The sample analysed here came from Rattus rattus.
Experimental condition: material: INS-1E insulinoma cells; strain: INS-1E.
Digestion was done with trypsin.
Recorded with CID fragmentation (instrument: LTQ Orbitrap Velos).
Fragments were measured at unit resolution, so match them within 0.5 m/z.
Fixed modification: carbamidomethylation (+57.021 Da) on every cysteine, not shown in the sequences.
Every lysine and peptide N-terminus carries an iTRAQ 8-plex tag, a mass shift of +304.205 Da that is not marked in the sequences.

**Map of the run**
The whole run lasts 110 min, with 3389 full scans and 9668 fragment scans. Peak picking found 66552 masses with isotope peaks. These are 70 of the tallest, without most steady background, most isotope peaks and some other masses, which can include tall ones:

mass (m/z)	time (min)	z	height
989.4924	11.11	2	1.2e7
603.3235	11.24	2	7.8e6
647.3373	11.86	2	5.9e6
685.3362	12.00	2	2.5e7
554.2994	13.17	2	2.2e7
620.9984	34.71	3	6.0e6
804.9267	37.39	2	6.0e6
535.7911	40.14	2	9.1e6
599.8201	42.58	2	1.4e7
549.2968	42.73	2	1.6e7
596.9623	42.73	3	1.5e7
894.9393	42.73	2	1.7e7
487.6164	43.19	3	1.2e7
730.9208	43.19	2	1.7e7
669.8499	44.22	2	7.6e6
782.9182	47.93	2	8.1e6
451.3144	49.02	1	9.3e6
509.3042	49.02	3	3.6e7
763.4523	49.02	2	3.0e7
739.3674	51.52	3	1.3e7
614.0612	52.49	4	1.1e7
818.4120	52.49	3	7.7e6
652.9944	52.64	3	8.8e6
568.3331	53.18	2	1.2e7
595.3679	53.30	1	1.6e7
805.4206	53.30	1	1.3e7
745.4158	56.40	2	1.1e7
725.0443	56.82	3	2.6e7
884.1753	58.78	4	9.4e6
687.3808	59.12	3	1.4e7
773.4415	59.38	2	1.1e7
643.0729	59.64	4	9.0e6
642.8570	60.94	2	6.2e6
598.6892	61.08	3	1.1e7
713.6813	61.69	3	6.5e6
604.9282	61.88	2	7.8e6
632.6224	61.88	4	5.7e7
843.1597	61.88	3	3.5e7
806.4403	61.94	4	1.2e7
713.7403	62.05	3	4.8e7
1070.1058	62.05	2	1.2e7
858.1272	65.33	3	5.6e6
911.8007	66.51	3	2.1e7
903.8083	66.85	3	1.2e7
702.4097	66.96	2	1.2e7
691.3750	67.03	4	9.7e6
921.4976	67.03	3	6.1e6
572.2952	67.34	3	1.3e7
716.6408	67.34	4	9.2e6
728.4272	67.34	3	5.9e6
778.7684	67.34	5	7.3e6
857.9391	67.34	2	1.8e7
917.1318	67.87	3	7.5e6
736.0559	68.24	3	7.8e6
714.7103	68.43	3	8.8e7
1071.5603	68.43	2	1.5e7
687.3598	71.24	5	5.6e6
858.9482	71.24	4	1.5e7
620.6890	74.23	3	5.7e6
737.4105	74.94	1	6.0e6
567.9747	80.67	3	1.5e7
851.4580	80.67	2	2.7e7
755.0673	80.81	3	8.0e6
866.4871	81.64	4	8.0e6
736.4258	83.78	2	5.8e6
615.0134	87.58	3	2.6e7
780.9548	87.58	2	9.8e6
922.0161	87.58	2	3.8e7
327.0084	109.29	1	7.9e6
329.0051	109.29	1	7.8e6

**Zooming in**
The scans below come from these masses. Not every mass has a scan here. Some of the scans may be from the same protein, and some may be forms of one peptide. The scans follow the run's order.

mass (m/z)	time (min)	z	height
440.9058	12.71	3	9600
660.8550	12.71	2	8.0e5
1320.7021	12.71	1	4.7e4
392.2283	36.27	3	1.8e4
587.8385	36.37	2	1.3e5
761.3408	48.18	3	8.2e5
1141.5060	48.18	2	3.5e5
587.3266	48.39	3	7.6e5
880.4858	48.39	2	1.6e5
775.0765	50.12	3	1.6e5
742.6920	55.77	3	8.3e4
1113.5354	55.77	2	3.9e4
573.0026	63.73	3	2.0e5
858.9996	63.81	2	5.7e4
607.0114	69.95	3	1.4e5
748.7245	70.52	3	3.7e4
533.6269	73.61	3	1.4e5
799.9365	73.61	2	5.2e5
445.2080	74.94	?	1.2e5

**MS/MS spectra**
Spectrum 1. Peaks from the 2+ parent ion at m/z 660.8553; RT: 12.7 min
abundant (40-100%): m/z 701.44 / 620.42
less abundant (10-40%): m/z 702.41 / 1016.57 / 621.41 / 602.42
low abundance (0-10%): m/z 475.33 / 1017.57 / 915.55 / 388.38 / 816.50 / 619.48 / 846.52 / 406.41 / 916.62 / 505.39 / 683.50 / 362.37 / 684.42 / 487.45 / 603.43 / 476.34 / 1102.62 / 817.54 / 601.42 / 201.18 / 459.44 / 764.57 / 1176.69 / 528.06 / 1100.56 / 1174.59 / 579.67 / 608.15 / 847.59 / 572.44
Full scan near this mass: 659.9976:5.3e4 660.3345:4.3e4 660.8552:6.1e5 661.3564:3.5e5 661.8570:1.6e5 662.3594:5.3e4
Marked peaks:
* 475.33 = y4
* 701.44 = y6
* 816.50 = y7
* 915.55 = y8
* 406.41 = b1
* 505.39 = b2
* 620.42 = b3
* 846.52 = b5
* 683.50 = y6-18
* 487.45 = b2-18
* 602.42 = b3-18
* 476.34 = y4 isotope
* 621.41 = b3 isotope
* 702.41 = y6 isotope
* 817.54 = y7 isotope
* 847.59 = b5 isotope
* 916.62 = y8 isotope
ID: TVDPETQAR
Conf.: near certain, 99%
Source protein: K Homology domain-containing protein (Ankhd1, A0ABK0LAD1, Rattus norvegicus)

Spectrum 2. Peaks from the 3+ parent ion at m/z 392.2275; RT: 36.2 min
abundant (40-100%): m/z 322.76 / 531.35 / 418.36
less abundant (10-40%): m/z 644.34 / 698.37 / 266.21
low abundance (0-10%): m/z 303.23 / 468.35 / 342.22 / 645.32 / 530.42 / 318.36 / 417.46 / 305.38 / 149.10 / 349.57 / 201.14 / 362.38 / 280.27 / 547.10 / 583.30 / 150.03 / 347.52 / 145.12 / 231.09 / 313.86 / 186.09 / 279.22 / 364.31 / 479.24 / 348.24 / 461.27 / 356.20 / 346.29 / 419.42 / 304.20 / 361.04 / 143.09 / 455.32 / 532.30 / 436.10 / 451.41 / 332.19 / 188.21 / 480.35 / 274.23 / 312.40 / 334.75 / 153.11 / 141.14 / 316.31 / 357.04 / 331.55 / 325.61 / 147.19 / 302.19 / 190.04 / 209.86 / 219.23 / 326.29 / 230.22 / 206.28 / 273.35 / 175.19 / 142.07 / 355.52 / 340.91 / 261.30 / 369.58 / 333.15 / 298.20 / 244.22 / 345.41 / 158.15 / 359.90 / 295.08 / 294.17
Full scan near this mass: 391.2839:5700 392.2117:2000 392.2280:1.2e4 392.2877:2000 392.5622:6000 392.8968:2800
Marked peaks:
* 303.23 = y2
* 644.34 = y5
* 322.76 = y5^2
* 418.36 = b1
* 531.35 = b2
* 266.21 = b2^2
* 419.42 = b1 isotope
* 532.30 = b2 isotope
* 645.32 = y5 isotope
ID: ILPEDQR
Conf.: likely, 80%
Competing matches: IIPEDQR [long shot, 10%]
The sequence fits with Ile and with Leu.
Source protein: Crystallin beta-gamma domain containing 3 (Crybg3, M0RDY6, Rattus norvegicus)

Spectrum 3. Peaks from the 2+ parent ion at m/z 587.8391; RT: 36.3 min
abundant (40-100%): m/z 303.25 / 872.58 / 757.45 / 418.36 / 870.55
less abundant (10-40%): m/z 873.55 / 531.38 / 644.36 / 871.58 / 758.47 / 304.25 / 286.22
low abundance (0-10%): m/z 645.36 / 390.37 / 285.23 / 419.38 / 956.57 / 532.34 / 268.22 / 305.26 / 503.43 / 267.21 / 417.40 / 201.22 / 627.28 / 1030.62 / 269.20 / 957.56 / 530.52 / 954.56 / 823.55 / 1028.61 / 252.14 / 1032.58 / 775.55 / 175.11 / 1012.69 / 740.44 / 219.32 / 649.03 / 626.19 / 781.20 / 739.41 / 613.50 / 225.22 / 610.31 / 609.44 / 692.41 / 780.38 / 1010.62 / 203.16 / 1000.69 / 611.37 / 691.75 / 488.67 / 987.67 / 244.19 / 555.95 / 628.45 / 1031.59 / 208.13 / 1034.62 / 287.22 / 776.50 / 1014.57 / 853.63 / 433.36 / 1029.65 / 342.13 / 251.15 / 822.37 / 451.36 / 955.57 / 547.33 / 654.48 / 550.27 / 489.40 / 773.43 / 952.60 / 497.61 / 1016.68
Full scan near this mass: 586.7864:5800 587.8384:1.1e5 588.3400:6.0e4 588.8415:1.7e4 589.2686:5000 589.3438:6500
Marked peaks:
* 175.11 = y1
* 303.25 = y2
* 644.36 = y5
* 757.45 = y6
* 531.38 = b2
* 872.58 = b5
* 285.23 = y2-18
* 286.22 = y2-17
* 627.28 = y5-17
* 390.37 = a1
* 503.43 = a2
* 418.36 = b1 or y3
* 532.34 = b2 isotope
* 645.36 = y5 isotope
* 758.47 = y6 isotope
* 873.55 = b5 isotope
ID: ILPEDQR
Conf.: very likely, 85%
Competing matches: IIPEDQR [long shot, 10%]
The sequence fits with Ile and with Leu.
Source protein: Crystallin beta-gamma domain containing 3 (Crybg3, M0RDY6, Rattus norvegicus)

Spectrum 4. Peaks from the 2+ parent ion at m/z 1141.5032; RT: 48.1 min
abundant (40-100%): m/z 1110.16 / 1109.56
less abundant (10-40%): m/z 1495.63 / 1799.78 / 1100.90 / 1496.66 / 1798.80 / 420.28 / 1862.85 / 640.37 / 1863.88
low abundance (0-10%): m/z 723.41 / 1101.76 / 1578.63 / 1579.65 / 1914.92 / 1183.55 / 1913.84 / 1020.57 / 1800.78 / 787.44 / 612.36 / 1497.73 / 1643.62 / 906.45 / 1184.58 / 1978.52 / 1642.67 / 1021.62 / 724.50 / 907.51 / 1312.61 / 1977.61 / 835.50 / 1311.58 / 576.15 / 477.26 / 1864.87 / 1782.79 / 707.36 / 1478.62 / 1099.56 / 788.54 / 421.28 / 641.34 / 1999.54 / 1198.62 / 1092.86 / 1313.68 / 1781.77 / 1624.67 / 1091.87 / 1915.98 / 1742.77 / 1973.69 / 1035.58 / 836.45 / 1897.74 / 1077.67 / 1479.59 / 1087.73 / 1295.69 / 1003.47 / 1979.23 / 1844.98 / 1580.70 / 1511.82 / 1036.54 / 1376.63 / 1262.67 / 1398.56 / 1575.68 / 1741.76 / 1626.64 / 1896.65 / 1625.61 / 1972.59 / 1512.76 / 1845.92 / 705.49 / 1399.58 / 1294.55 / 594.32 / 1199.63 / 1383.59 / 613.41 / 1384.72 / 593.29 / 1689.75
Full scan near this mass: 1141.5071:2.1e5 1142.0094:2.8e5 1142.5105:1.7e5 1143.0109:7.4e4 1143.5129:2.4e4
Marked peaks:
* 593.29 = y4
* 707.36 = y5
* 835.50 = y6
* 906.45 = y7
* 1020.57 = y8
* 1183.55 = y9
* 1311.58 = y10
* 1495.63 = y12
* 1642.67 = y13
* 1862.85 = y15
* 420.28 = b1
* 477.26 = b2
* 640.37 = b3
* 787.44 = b4
* 1099.56 = b7
* 1376.63 = b9
* 1689.75 = b12
* 1478.62 = y12-17
* 612.36 = a3
* 421.28 = b1 isotope
* 641.34 = b3 isotope
* 788.54 = b4 isotope
* 836.45 = y6 isotope
* 1021.62 = y8 isotope
* 1184.58 = y9 isotope
* 1479.59 = y12-17 isotope
* 1496.66 = y12 isotope
* 1643.62 = y13 isotope
* 1863.88 = y15 isotope
ID: DGYM(ox)PSQYNAQNW(diox)EAR
Conf.: very likely, 85%
Source protein: Glutathione synthetase (Gss, P46413, Rattus norvegicus)

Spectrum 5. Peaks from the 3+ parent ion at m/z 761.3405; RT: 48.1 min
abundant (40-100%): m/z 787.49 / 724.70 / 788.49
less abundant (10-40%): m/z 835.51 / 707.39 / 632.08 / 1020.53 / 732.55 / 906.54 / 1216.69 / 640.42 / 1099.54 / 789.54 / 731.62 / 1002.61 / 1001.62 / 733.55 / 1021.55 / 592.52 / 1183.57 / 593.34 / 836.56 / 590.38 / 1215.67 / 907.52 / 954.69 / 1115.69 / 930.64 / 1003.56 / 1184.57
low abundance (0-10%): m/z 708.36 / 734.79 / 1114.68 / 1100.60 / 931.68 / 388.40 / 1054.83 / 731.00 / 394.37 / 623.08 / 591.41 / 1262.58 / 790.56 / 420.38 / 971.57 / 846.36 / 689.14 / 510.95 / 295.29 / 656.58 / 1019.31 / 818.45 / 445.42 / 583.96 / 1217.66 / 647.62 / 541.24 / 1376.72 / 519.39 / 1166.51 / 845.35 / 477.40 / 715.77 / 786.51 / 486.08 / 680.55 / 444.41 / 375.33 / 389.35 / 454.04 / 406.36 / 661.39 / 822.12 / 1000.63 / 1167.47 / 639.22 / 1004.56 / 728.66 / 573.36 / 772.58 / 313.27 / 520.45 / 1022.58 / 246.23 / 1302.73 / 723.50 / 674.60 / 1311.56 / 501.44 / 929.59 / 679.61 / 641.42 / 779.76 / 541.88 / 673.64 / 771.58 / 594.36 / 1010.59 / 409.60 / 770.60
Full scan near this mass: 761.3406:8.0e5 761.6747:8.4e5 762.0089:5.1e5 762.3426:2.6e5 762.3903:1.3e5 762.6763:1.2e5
Same neutral mass as scan 4, in a different charge state and at about the same time. The peaks in common include scan 4's b9, y4, y5, y6, y7, y8, y9 and y10.
Marked peaks:
* 246.23 = y2
* 375.33 = y3
* 593.34 = y4
* 707.39 = y5
* 835.51 = y6
* 906.54 = y7
* 1020.53 = y8
* 510.95 = y8^2
* 1183.57 = y9
* 592.52 = y9^2
* 1311.56 = y10
* 420.38 = b1
* 477.40 = b2
* 640.42 = b3
* 787.49 = b4
* 971.57 = b6
* 1099.54 = b7
* 1262.58 = b8
* 632.08 = b8^2
* 1376.72 = b9
* 724.70 = b10^2
* 954.69 = b13^2
* 1054.83 = b15^2
* 818.45 = y6-17
* 594.36 = y4 isotope
* 641.42 = b3 isotope
* 708.36 = y5 isotope
* 836.56 = y6 isotope
* 907.52 = y7 isotope
* 1021.55 = y8 isotope
* 1100.60 = b7 isotope
* 1184.57 = y9 isotope
ID: DGYM(ox)PSQYNAQNW(diox)EAR
Conf.: very likely, 90%
Source protein: Glutathione synthetase (Gss, P46413, Rattus norvegicus)

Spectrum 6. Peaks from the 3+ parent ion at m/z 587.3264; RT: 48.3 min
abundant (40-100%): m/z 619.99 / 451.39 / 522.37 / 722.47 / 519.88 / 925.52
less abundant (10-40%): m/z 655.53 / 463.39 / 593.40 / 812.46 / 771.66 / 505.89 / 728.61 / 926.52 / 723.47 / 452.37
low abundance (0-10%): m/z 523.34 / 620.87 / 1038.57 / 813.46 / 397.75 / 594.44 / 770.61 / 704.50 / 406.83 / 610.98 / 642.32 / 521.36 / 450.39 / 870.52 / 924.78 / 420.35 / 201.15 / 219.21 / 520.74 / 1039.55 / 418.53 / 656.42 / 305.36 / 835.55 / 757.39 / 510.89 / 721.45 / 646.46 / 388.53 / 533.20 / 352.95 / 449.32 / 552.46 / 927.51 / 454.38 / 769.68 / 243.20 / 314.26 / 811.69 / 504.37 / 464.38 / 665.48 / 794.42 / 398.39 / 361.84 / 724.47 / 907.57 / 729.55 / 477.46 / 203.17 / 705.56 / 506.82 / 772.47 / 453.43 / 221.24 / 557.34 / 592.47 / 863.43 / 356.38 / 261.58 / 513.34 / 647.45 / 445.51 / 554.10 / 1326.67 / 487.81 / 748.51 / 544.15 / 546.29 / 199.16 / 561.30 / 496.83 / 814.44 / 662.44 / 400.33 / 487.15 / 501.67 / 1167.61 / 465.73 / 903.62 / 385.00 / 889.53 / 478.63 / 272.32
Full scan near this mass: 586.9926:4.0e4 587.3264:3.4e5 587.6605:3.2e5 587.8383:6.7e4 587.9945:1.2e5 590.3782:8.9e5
Marked peaks:
* 451.39 = y1
* 522.37 = y2
* 593.40 = y3
* 722.47 = y4
* 361.84 = y4^2
* 835.55 = y5
* 418.53 = y5^2
* 642.32 = y9^2
* 420.35 = b1
* 665.48 = b4
* 812.46 = b5
* 406.83 = b5^2
* 925.52 = b6
* 463.39 = b6^2
* 1038.57 = b7
* 519.88 = b7^2
* 1167.61 = b8
* 619.99 = b9^2
* 655.53 = b10^2
* 504.37 = y2-18
* 704.50 = y4-18
* 794.42 = b5-18
* 397.75 = b5-18^2
* 907.57 = b6-18
* 454.38 = b6-18^2
* 510.89 = b7-18^2
* 610.98 = b9-18^2
* 646.46 = b10-18^2
* 449.32 = a2
* 452.37 = y1 isotope
* 523.34 = y2 isotope
* 594.44 = y3 isotope
* 705.56 = y4-18 isotope
* 723.47 = y4 isotope
* 813.46 = b5 isotope
* 926.52 = b6 isotope
* 1039.55 = b7 isotope
ID: DGSTM(ox)LIEAAK
Conf.: near certain, 99%
Source protein: K Homology domain-containing protein (Ankhd1, A0ABK0LAD1, Rattus norvegicus)

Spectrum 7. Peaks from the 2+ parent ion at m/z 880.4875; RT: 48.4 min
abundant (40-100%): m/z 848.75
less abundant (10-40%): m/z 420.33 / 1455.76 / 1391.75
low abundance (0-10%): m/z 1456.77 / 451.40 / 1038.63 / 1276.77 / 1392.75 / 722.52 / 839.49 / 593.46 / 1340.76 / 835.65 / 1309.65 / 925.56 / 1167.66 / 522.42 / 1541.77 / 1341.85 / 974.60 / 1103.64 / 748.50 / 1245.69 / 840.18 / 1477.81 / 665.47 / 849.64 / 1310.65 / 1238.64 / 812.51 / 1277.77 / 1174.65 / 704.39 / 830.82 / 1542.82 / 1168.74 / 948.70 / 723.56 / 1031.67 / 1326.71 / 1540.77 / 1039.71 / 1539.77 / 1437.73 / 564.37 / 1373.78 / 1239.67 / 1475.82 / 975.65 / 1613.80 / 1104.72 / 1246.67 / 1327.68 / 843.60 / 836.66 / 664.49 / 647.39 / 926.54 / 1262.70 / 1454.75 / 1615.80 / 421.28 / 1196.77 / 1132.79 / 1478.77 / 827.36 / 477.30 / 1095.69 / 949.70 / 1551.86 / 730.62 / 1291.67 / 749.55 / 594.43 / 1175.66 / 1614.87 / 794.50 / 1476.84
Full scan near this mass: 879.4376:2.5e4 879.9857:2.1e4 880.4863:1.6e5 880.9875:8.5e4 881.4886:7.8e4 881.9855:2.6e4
Same neutral mass as scan 6, in a different charge state and at about the same time. Shared peaks include scan 6's b6, b7, b8, y1, y2, y3, y4 and y5.
Marked peaks:
* 451.40 = y1
* 522.42 = y2
* 593.46 = y3
* 722.52 = y4
* 835.65 = y5
* 948.70 = y6
* 1340.76 = y10
* 420.33 = b1
* 665.47 = b4
* 812.51 = b5
* 925.56 = b6
* 1038.63 = b7
* 1167.66 = b8
* 1238.64 = b9
* 1309.65 = b10
* 421.28 = b1 isotope
* 594.43 = y3 isotope
* 723.56 = y4 isotope
* 836.66 = y5 isotope
* 926.54 = b6 isotope
* 949.70 = y6 isotope
* 1039.71 = b7 isotope
* 1168.74 = b8 isotope
* 1239.67 = b9 isotope
* 1310.65 = b10 isotope
* 1341.85 = y10 isotope
ID: DGSTM(ox)LIEAAK
Conf.: near certain, 99%
Source protein: K Homology domain-containing protein (Ankhd1, A0ABK0LAD1, Rattus norvegicus)

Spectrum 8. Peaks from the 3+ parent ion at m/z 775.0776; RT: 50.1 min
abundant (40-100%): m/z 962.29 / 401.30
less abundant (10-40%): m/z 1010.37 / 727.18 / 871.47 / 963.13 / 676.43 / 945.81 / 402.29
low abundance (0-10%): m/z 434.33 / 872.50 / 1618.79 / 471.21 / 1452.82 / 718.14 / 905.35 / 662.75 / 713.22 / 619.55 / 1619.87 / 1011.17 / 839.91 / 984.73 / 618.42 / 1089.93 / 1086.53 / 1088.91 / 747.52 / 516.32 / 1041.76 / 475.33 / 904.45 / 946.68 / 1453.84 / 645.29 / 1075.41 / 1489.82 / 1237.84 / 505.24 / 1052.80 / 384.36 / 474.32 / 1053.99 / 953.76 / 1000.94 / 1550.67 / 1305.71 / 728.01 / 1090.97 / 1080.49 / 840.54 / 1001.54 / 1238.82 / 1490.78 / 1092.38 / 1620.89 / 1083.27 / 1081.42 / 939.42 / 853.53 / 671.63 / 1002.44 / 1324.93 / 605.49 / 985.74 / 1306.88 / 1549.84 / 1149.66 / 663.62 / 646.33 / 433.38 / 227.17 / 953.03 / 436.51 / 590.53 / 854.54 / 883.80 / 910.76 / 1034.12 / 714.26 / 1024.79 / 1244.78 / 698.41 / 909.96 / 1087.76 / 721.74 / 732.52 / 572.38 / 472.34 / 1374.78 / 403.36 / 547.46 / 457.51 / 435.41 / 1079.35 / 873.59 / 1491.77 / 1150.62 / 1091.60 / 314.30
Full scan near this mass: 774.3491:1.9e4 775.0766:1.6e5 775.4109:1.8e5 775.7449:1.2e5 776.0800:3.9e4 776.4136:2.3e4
Marked peaks:
* 401.30 = y3
* 516.32 = y4
* 645.29 = y5
* 871.47 = y7
* 1086.53 = y9
* 1549.84 = y14
* 945.81 = y17^2
* 434.33 = b1
* 505.24 = b2
* 618.42 = b3
* 984.73 = b6
* 1041.76 = b7
* 1237.84 = b9
* 619.55 = b9^2
* 1324.93 = b10
* 962.29 = b15^2
* 1010.37 = b16^2
* 384.36 = y3-17
* 727.18 = b11^2 or y13^2
* 1452.82 = y13 or b11
* 402.29 = y3 isotope
* 435.41 = b1 isotope
* 646.33 = y5 isotope
* 872.50 = y7 isotope
* 985.74 = b6 isotope
* 1238.82 = b9 isotope
ID: EALRPIGPVSQPEEDPER
Conf.: near certain, 99%
Source protein: Zinc finger protein 512B (Zfp512b, A0A8I6AJD9, Rattus norvegicus)

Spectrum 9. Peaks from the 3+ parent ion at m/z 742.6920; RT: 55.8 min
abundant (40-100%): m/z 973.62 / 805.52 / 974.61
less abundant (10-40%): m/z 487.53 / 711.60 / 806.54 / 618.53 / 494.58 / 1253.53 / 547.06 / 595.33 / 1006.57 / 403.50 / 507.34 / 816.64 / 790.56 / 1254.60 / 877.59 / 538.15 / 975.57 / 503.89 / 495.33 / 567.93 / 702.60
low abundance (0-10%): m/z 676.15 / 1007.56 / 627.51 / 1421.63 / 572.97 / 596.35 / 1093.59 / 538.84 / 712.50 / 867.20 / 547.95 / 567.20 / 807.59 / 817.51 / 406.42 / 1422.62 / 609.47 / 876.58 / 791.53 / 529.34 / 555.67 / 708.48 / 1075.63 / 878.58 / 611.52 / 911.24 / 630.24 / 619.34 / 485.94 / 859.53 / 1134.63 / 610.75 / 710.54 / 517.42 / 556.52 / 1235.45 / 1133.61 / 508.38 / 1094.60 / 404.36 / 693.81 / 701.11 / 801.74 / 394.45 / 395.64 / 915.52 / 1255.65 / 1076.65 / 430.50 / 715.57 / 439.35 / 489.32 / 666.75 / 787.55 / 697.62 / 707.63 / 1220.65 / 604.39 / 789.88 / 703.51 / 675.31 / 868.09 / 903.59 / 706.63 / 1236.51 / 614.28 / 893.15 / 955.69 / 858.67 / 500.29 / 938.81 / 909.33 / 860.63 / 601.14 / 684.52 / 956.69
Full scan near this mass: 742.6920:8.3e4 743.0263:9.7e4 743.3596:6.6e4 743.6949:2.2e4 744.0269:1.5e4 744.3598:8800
Marked peaks:
* 595.33 = y4
* 708.48 = y5
* 805.52 = y6
* 403.50 = y6^2
* 876.58 = y7
* 973.62 = y8
* 487.53 = y8^2
* 1133.61 = y9
* 1220.65 = y10
* 406.42 = b1
* 507.34 = b2
* 604.39 = b3
* 790.56 = b5
* 877.59 = b6
* 1006.57 = b7
* 503.89 = b7^2
* 1093.59 = b8
* 1253.53 = b9
* 627.51 = b9^2
* 676.15 = b10^2
* 1421.63 = b11
* 711.60 = b11^2
* 816.64 = b13^2
* 867.20 = b14^2
* 787.55 = y6-18
* 1075.63 = b8-18
* 618.53 = b9-18^2
* 702.60 = b11-18^2
* 508.38 = b2 isotope
* 596.35 = y4 isotope
* 791.53 = b5 isotope
* 806.54 = y6 isotope
* 878.58 = b6 isotope
* 974.61 = y8 isotope
* 1007.56 = b7 isotope
* 1076.65 = b8-18 isotope
* 1094.60 = b8 isotope
* 1254.60 = b9 isotope
* 1422.62 = b11 isotope
ID: TTPDASESCPAPLTTW(diox)R
Conf.: very likely, 85%
Source protein: Calmodulin-regulated spectrin-associated protein 1 (Camsap1, D3Z8E6, Rattus norvegicus)

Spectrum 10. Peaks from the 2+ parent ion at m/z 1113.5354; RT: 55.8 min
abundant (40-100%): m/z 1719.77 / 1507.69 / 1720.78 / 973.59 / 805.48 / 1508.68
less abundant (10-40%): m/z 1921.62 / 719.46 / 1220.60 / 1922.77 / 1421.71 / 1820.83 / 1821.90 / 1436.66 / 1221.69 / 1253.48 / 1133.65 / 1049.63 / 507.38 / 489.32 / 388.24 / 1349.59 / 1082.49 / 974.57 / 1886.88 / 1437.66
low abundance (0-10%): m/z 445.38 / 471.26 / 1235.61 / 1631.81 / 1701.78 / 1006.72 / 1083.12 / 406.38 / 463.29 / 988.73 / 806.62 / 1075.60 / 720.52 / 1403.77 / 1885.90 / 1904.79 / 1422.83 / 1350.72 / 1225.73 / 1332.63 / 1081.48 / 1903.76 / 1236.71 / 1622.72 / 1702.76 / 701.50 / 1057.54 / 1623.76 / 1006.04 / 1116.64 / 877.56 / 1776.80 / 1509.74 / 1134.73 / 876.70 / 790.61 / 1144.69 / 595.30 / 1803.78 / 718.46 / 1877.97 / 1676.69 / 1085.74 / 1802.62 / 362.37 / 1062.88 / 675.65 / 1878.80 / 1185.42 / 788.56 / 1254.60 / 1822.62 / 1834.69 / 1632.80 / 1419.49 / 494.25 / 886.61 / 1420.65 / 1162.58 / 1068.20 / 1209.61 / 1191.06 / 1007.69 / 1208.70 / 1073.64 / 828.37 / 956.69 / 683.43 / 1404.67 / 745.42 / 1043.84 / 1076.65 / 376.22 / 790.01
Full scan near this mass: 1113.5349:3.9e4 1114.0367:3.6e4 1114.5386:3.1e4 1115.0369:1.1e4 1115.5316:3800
The same neutral mass as scan 9, at another charge and at about the same time. The peaks in common include scan 9's b6, b9, b11, y4, y6, y8, y9 and y10.
Marked peaks:
* 494.25 = y3
* 595.30 = y4
* 805.48 = y6
* 973.59 = y8
* 1133.65 = y9
* 1220.60 = y10
* 1349.59 = y11
* 1436.66 = y12
* 1507.69 = y13
* 1622.72 = y14
* 1719.77 = y15
* 1820.83 = y16
* 406.38 = b1
* 507.38 = b2
* 719.46 = b4
* 877.56 = b6
* 1253.48 = b9
* 1421.71 = b11
* 1631.81 = b13
* 376.22 = y2-17
* 1701.78 = y15-18
* 489.32 = b2-18
* 701.50 = b4-18
* 1075.60 = b8-18
* 1235.61 = b9-18
* 1403.77 = b11-18
* 720.52 = b4 isotope
* 806.62 = y6 isotope
* 974.57 = y8 isotope
* 1076.65 = b8-18 isotope
* 1134.73 = y9 isotope
* 1221.69 = y10 isotope
* 1236.71 = b9-18 isotope
* 1254.60 = b9 isotope
* 1404.67 = b11-18 isotope
* 1422.83 = b11 isotope
* 1437.66 = y12 isotope
* 1508.68 = y13 isotope
* 1623.76 = y14 isotope
* 1632.80 = b13 isotope
* 1720.78 = y15 isotope
* 1821.90 = y16 isotope
ID: TTPDASESCPAPLTTW(diox)R
Conf.: very likely, 85%
Source protein: Calmodulin-regulated spectrin-associated protein 1 (Camsap1, D3Z8E6, Rattus norvegicus)

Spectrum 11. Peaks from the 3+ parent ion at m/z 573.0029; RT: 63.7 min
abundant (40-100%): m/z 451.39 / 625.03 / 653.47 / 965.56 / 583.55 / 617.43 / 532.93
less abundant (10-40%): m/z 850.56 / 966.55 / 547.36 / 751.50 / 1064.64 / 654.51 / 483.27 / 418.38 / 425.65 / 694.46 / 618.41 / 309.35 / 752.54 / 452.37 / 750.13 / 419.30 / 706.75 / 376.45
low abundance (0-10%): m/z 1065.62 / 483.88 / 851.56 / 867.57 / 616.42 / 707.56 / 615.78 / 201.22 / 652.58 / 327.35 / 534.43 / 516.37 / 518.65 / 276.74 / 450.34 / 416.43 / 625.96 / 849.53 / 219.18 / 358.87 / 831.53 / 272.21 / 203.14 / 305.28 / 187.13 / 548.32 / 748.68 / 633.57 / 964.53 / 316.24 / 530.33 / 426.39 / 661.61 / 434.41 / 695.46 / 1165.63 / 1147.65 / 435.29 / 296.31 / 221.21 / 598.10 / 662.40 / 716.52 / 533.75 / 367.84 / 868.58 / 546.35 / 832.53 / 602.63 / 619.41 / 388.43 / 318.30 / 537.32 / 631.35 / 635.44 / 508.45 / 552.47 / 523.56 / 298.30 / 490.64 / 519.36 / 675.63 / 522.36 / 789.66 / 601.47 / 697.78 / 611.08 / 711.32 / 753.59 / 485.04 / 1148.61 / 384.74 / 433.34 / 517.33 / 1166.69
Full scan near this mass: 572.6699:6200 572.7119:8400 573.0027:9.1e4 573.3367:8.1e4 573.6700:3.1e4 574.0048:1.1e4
Marked peaks:
* 451.39 = y1
* 552.47 = y2
* 653.47 = y3
* 752.54 = y4
* 867.57 = y5
* 483.88 = y6^2
* 418.38 = b1
* 547.36 = b2
* 694.46 = b3
* 751.50 = b4
* 376.45 = b4^2
* 850.56 = b5
* 965.56 = b6
* 483.27 = b6^2
* 1064.64 = b7
* 532.93 = b7^2
* 1165.63 = b8
* 583.55 = b8^2
* 433.34 = y1-18
* 534.43 = y2-18
* 635.44 = y3-18
* 1147.65 = b8-18
* 625.03 = b9-18^2
* 519.36 = a2
* 452.37 = y1 isotope
* 548.32 = b2 isotope
* 654.51 = y3 isotope
* 695.46 = b3 isotope
* 753.59 = y4 isotope
* 851.56 = b5 isotope
* 868.58 = y5 isotope
* 1065.62 = b7 isotope
* 1148.61 = b8-18 isotope
* 1166.69 = b8 isotope
ID: IEFGVDVTTK
Conf.: near certain, 99%
Source protein: Bifunctional phosphoribosylaminoimidazole carboxylase/phosphoribosylaminoimidazole succinocarboxamide synthetase (Paics, P51583, Rattus norvegicus)

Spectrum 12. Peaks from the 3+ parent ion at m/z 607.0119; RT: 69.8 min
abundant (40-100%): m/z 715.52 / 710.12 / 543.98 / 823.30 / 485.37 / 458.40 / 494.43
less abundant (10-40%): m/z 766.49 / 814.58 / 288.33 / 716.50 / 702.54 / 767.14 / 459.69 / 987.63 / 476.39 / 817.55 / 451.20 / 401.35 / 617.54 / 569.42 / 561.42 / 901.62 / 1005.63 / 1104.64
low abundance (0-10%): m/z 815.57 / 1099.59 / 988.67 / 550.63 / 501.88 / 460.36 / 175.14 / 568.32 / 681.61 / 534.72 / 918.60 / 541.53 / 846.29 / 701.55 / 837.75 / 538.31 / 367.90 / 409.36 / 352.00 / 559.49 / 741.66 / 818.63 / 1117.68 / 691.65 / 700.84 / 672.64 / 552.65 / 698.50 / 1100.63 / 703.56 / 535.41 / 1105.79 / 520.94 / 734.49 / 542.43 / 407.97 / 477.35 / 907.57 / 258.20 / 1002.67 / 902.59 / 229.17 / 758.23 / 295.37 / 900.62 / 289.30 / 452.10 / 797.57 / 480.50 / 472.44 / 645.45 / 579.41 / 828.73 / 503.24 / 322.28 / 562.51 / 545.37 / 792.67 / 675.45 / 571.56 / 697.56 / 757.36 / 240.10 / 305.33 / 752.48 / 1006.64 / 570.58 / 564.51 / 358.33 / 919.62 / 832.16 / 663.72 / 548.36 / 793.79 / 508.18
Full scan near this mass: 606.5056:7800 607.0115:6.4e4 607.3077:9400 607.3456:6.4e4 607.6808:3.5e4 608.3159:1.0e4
Marked peaks:
* 175.14 = y1
* 288.33 = y2
* 401.35 = y3
* 458.40 = y4
* 715.52 = y6
* 814.58 = y7
* 407.97 = y7^2
* 901.62 = y8
* 451.20 = y8^2
* 1002.67 = y9
* 501.88 = y9^2
* 1117.68 = y10
* 559.49 = y10^2
* 476.39 = b2
* 702.54 = b4
* 817.55 = b5
* 918.60 = b6
* 1005.63 = b7
* 1104.64 = b8
* 617.54 = b9^2
* 681.61 = b10^2
* 710.12 = b11^2
* 766.49 = b12^2
* 823.30 = b13^2
* 569.42 = y5-17
* 698.50 = y6-17
* 550.63 = y10-18^2
* 900.62 = b6-18
* 987.63 = b7-18
* 494.43 = b7-18^2
* 543.98 = b8-18^2
* 561.42 = a3
* 477.35 = b2 isotope
* 570.58 = y5-17 isotope
* 703.56 = b4 isotope
* 716.50 = y6 isotope
* 815.57 = y7 isotope
* 818.63 = b5 isotope
* 902.59 = y8 isotope
* 919.62 = b6 isotope
* 988.67 = b7-18 isotope
* 1006.64 = b7 isotope
* 1105.79 = b8 isotope
ID: GNLLDTSVEQGLIR
Conf.: near certain, 99%
Source protein: BBSome complex member BBS2 (Bbs2, Q99MH9, Rattus norvegicus)

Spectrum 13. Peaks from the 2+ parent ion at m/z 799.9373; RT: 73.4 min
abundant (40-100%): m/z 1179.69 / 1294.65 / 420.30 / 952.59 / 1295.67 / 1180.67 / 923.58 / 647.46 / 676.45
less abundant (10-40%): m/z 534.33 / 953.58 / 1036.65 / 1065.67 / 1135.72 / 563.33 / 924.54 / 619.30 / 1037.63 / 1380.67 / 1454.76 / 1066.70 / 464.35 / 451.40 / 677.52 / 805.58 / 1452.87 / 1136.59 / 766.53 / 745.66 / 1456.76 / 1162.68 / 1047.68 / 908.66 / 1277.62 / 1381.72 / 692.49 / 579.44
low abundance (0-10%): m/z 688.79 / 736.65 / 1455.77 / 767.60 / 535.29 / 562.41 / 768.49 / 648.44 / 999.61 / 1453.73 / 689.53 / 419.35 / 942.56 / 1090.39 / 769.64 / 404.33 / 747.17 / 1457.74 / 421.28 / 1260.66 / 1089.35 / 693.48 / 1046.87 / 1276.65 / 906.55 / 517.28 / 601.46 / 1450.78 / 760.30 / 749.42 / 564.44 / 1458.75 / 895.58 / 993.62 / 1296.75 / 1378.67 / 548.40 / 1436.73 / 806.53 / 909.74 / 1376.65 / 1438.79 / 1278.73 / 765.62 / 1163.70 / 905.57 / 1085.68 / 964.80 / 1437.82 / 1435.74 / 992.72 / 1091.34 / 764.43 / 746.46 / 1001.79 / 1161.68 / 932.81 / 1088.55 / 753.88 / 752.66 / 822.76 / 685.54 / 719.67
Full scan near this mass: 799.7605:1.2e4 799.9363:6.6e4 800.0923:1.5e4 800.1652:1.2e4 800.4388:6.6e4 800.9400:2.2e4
Marked peaks:
* 464.35 = y4
* 563.33 = y5
* 676.45 = y6
* 805.58 = y7
* 952.59 = y8
* 1065.67 = y9
* 1179.69 = y10
* 420.30 = b1
* 534.33 = b2
* 647.46 = b3
* 923.58 = b5
* 1036.65 = b6
* 1135.72 = b7
* 1047.68 = y9-18
* 1161.68 = y10-18
* 1162.68 = y10-17
* 517.28 = b2-17
* 905.57 = b5-18
* 906.55 = b5-17
* 766.53 = a4
* 895.58 = a5
* 421.28 = b1 isotope
* 535.29 = b2 isotope
* 564.44 = y5 isotope
* 648.44 = b3 isotope
* 677.52 = y6 isotope
* 806.53 = y7 isotope
* 924.54 = b5 isotope
* 953.58 = y8 isotope
* 1037.63 = b6 isotope
* 1066.70 = y9 isotope
* 1136.59 = b7 isotope
* 1163.70 = y10-17 isotope
* 1180.67 = y10 isotope
ID: DNLFEIVTTSR
Conf.: near certain, 99%
Source protein: Pleckstrin homology domain containing A1 (Plekha1, A0A8I5ZUX8, Rattus norvegicus)

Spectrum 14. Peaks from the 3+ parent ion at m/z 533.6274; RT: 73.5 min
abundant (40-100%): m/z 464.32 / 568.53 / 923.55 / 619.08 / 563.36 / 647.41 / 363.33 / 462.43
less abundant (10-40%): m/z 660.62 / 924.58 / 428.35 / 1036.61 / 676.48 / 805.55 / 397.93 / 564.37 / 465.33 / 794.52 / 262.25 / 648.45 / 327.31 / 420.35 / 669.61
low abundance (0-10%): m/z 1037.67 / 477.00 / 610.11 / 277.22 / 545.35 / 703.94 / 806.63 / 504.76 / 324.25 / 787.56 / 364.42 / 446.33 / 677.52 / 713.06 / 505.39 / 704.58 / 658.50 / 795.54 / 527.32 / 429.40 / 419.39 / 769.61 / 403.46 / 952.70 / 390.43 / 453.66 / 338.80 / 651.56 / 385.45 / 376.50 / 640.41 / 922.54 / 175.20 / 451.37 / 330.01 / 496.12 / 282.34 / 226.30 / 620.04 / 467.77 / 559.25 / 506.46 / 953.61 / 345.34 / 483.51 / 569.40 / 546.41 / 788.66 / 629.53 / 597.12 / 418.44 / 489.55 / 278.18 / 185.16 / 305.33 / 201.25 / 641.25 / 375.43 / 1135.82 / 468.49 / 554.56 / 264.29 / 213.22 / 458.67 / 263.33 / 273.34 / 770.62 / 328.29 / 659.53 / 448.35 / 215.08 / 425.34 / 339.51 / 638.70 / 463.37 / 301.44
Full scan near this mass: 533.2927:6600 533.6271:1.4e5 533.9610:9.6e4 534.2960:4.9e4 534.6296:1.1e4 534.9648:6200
The same neutral mass as scan 13, in a different charge state and at about the same time. Recurring here: scan 13's b3, b5, b6, y4, y5, y6, y7 and y8.
Marked peaks:
* 175.20 = y1
* 262.25 = y2
* 363.33 = y3
* 464.32 = y4
* 563.36 = y5
* 282.34 = y5^2
* 676.48 = y6
* 338.80 = y6^2
* 805.55 = y7
* 403.46 = y7^2
* 952.70 = y8
* 477.00 = y8^2
* 420.35 = b1
* 647.41 = b3
* 794.52 = b4
* 397.93 = b4^2
* 923.55 = b5
* 462.43 = b5^2
* 1036.61 = b6
* 568.53 = b7^2
* 619.08 = b8^2
* 669.61 = b9^2
* 713.06 = b10^2
* 446.33 = y4-18
* 545.35 = y5-18
* 658.50 = y6-18
* 787.56 = y7-18
* 610.11 = b8-18^2
* 660.62 = b9-18^2
* 703.94 = b10-18^2
* 364.42 = y3 isotope
* 465.33 = y4 isotope
* 546.41 = y5-18 isotope
* 564.37 = y5 isotope
* 648.45 = b3 isotope
* 659.53 = y6-18 isotope
* 677.52 = y6 isotope
* 788.66 = y7-18 isotope
* 795.54 = b4 isotope
* 806.63 = y7 isotope
* 924.58 = b5 isotope
* 953.61 = y8 isotope
* 1037.67 = b6 isotope
ID: DNLFEIVTTSR
Conf.: near certain, 99%
Source protein: Pleckstrin homology domain containing A1 (Plekha1, A0A8I5ZUX8, Rattus norvegicus)

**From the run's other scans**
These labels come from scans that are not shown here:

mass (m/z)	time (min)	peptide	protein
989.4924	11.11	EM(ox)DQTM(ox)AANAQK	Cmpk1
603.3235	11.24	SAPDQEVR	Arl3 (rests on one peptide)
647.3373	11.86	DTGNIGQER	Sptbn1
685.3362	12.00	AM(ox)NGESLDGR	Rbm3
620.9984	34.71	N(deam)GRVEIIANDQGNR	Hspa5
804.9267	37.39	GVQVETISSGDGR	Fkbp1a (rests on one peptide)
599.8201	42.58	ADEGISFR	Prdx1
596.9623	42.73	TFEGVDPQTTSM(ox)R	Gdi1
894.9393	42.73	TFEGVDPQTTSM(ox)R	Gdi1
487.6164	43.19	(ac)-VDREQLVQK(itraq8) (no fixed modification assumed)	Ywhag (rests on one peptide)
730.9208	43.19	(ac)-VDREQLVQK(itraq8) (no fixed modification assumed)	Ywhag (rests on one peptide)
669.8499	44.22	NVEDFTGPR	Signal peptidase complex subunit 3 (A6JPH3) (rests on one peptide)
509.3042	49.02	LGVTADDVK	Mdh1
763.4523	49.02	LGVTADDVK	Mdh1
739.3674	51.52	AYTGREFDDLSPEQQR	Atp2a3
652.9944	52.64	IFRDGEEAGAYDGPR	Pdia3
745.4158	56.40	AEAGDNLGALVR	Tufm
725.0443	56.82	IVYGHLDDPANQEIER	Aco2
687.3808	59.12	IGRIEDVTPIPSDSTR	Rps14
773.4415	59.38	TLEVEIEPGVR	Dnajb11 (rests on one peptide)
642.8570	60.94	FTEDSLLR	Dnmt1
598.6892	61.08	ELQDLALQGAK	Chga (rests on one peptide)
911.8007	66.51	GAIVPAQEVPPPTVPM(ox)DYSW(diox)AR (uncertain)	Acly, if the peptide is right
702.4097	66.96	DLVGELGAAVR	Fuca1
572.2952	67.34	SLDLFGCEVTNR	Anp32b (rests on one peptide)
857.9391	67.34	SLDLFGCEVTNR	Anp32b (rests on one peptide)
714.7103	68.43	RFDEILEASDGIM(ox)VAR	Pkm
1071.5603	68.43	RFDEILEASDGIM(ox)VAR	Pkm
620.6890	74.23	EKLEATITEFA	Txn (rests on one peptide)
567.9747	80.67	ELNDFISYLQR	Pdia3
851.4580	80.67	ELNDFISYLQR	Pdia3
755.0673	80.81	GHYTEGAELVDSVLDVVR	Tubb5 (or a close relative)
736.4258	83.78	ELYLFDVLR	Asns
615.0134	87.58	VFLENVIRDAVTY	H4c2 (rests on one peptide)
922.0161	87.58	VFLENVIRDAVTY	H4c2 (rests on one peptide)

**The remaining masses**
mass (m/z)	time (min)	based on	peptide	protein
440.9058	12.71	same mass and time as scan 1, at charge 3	TVDPETQAR	Ankhd1
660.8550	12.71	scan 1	TVDPETQAR	Ankhd1
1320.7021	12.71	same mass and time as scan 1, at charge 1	TVDPETQAR	Ankhd1
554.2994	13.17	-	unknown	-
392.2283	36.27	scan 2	ILPEDQR (I or L uncertain)	Crybg3
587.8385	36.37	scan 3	ILPEDQR	Crybg3
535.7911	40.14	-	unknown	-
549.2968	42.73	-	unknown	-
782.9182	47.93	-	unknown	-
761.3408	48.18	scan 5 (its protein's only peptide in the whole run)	DGYM(ox)PSQYNAQNW(diox)EAR	Gss (rests on one peptide)
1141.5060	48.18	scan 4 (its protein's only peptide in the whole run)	DGYM(ox)PSQYNAQNW(diox)EAR	Gss (rests on one peptide)
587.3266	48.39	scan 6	DGSTM(ox)LIEAAK	Ankhd1
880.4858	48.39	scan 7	DGSTM(ox)LIEAAK	Ankhd1
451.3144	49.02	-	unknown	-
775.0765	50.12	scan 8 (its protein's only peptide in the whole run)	EALRPIGPVSQPEEDPER	Zfp512b (rests on one peptide)
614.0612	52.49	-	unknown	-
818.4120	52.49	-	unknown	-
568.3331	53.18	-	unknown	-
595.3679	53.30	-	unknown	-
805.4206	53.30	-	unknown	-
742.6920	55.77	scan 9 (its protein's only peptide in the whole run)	TTPDASESCPAPLTTW(diox)R	Camsap1 (rests on one peptide)
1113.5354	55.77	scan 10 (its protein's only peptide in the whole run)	TTPDASESCPAPLTTW(diox)R	Camsap1 (rests on one peptide)
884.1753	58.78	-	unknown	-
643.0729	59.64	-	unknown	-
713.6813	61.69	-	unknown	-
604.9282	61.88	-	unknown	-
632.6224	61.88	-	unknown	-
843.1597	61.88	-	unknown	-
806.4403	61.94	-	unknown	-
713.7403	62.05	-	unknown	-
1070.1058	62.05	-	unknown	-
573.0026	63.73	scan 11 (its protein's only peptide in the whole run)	IEFGVDVTTK	Paics (rests on one peptide)
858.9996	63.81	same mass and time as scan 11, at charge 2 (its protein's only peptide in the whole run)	IEFGVDVTTK	Paics (rests on one peptide)
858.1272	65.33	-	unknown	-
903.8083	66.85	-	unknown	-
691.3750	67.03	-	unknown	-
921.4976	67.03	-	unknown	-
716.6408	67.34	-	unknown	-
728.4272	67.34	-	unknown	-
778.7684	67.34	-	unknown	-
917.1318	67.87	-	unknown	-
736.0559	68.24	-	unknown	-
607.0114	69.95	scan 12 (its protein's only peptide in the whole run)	GNLLDTSVEQGLIR	Bbs2 (rests on one peptide)
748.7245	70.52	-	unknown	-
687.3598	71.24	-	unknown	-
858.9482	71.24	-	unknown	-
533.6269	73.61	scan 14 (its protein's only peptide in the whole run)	DNLFEIVTTSR	Plekha1 (rests on one peptide)
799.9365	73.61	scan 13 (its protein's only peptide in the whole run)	DNLFEIVTTSR	Plekha1 (rests on one peptide)
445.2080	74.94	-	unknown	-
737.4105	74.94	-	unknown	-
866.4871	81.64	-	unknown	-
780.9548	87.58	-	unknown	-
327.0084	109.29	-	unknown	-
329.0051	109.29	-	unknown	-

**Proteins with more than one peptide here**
- Scans 1, 6 and 7: 2 peptides of K Homology domain-containing protein (Ankhd1, A0ABK0LAD1, Rattus norvegicus). These scans cover residues 130-138 and 660-670 of its 2540 residues.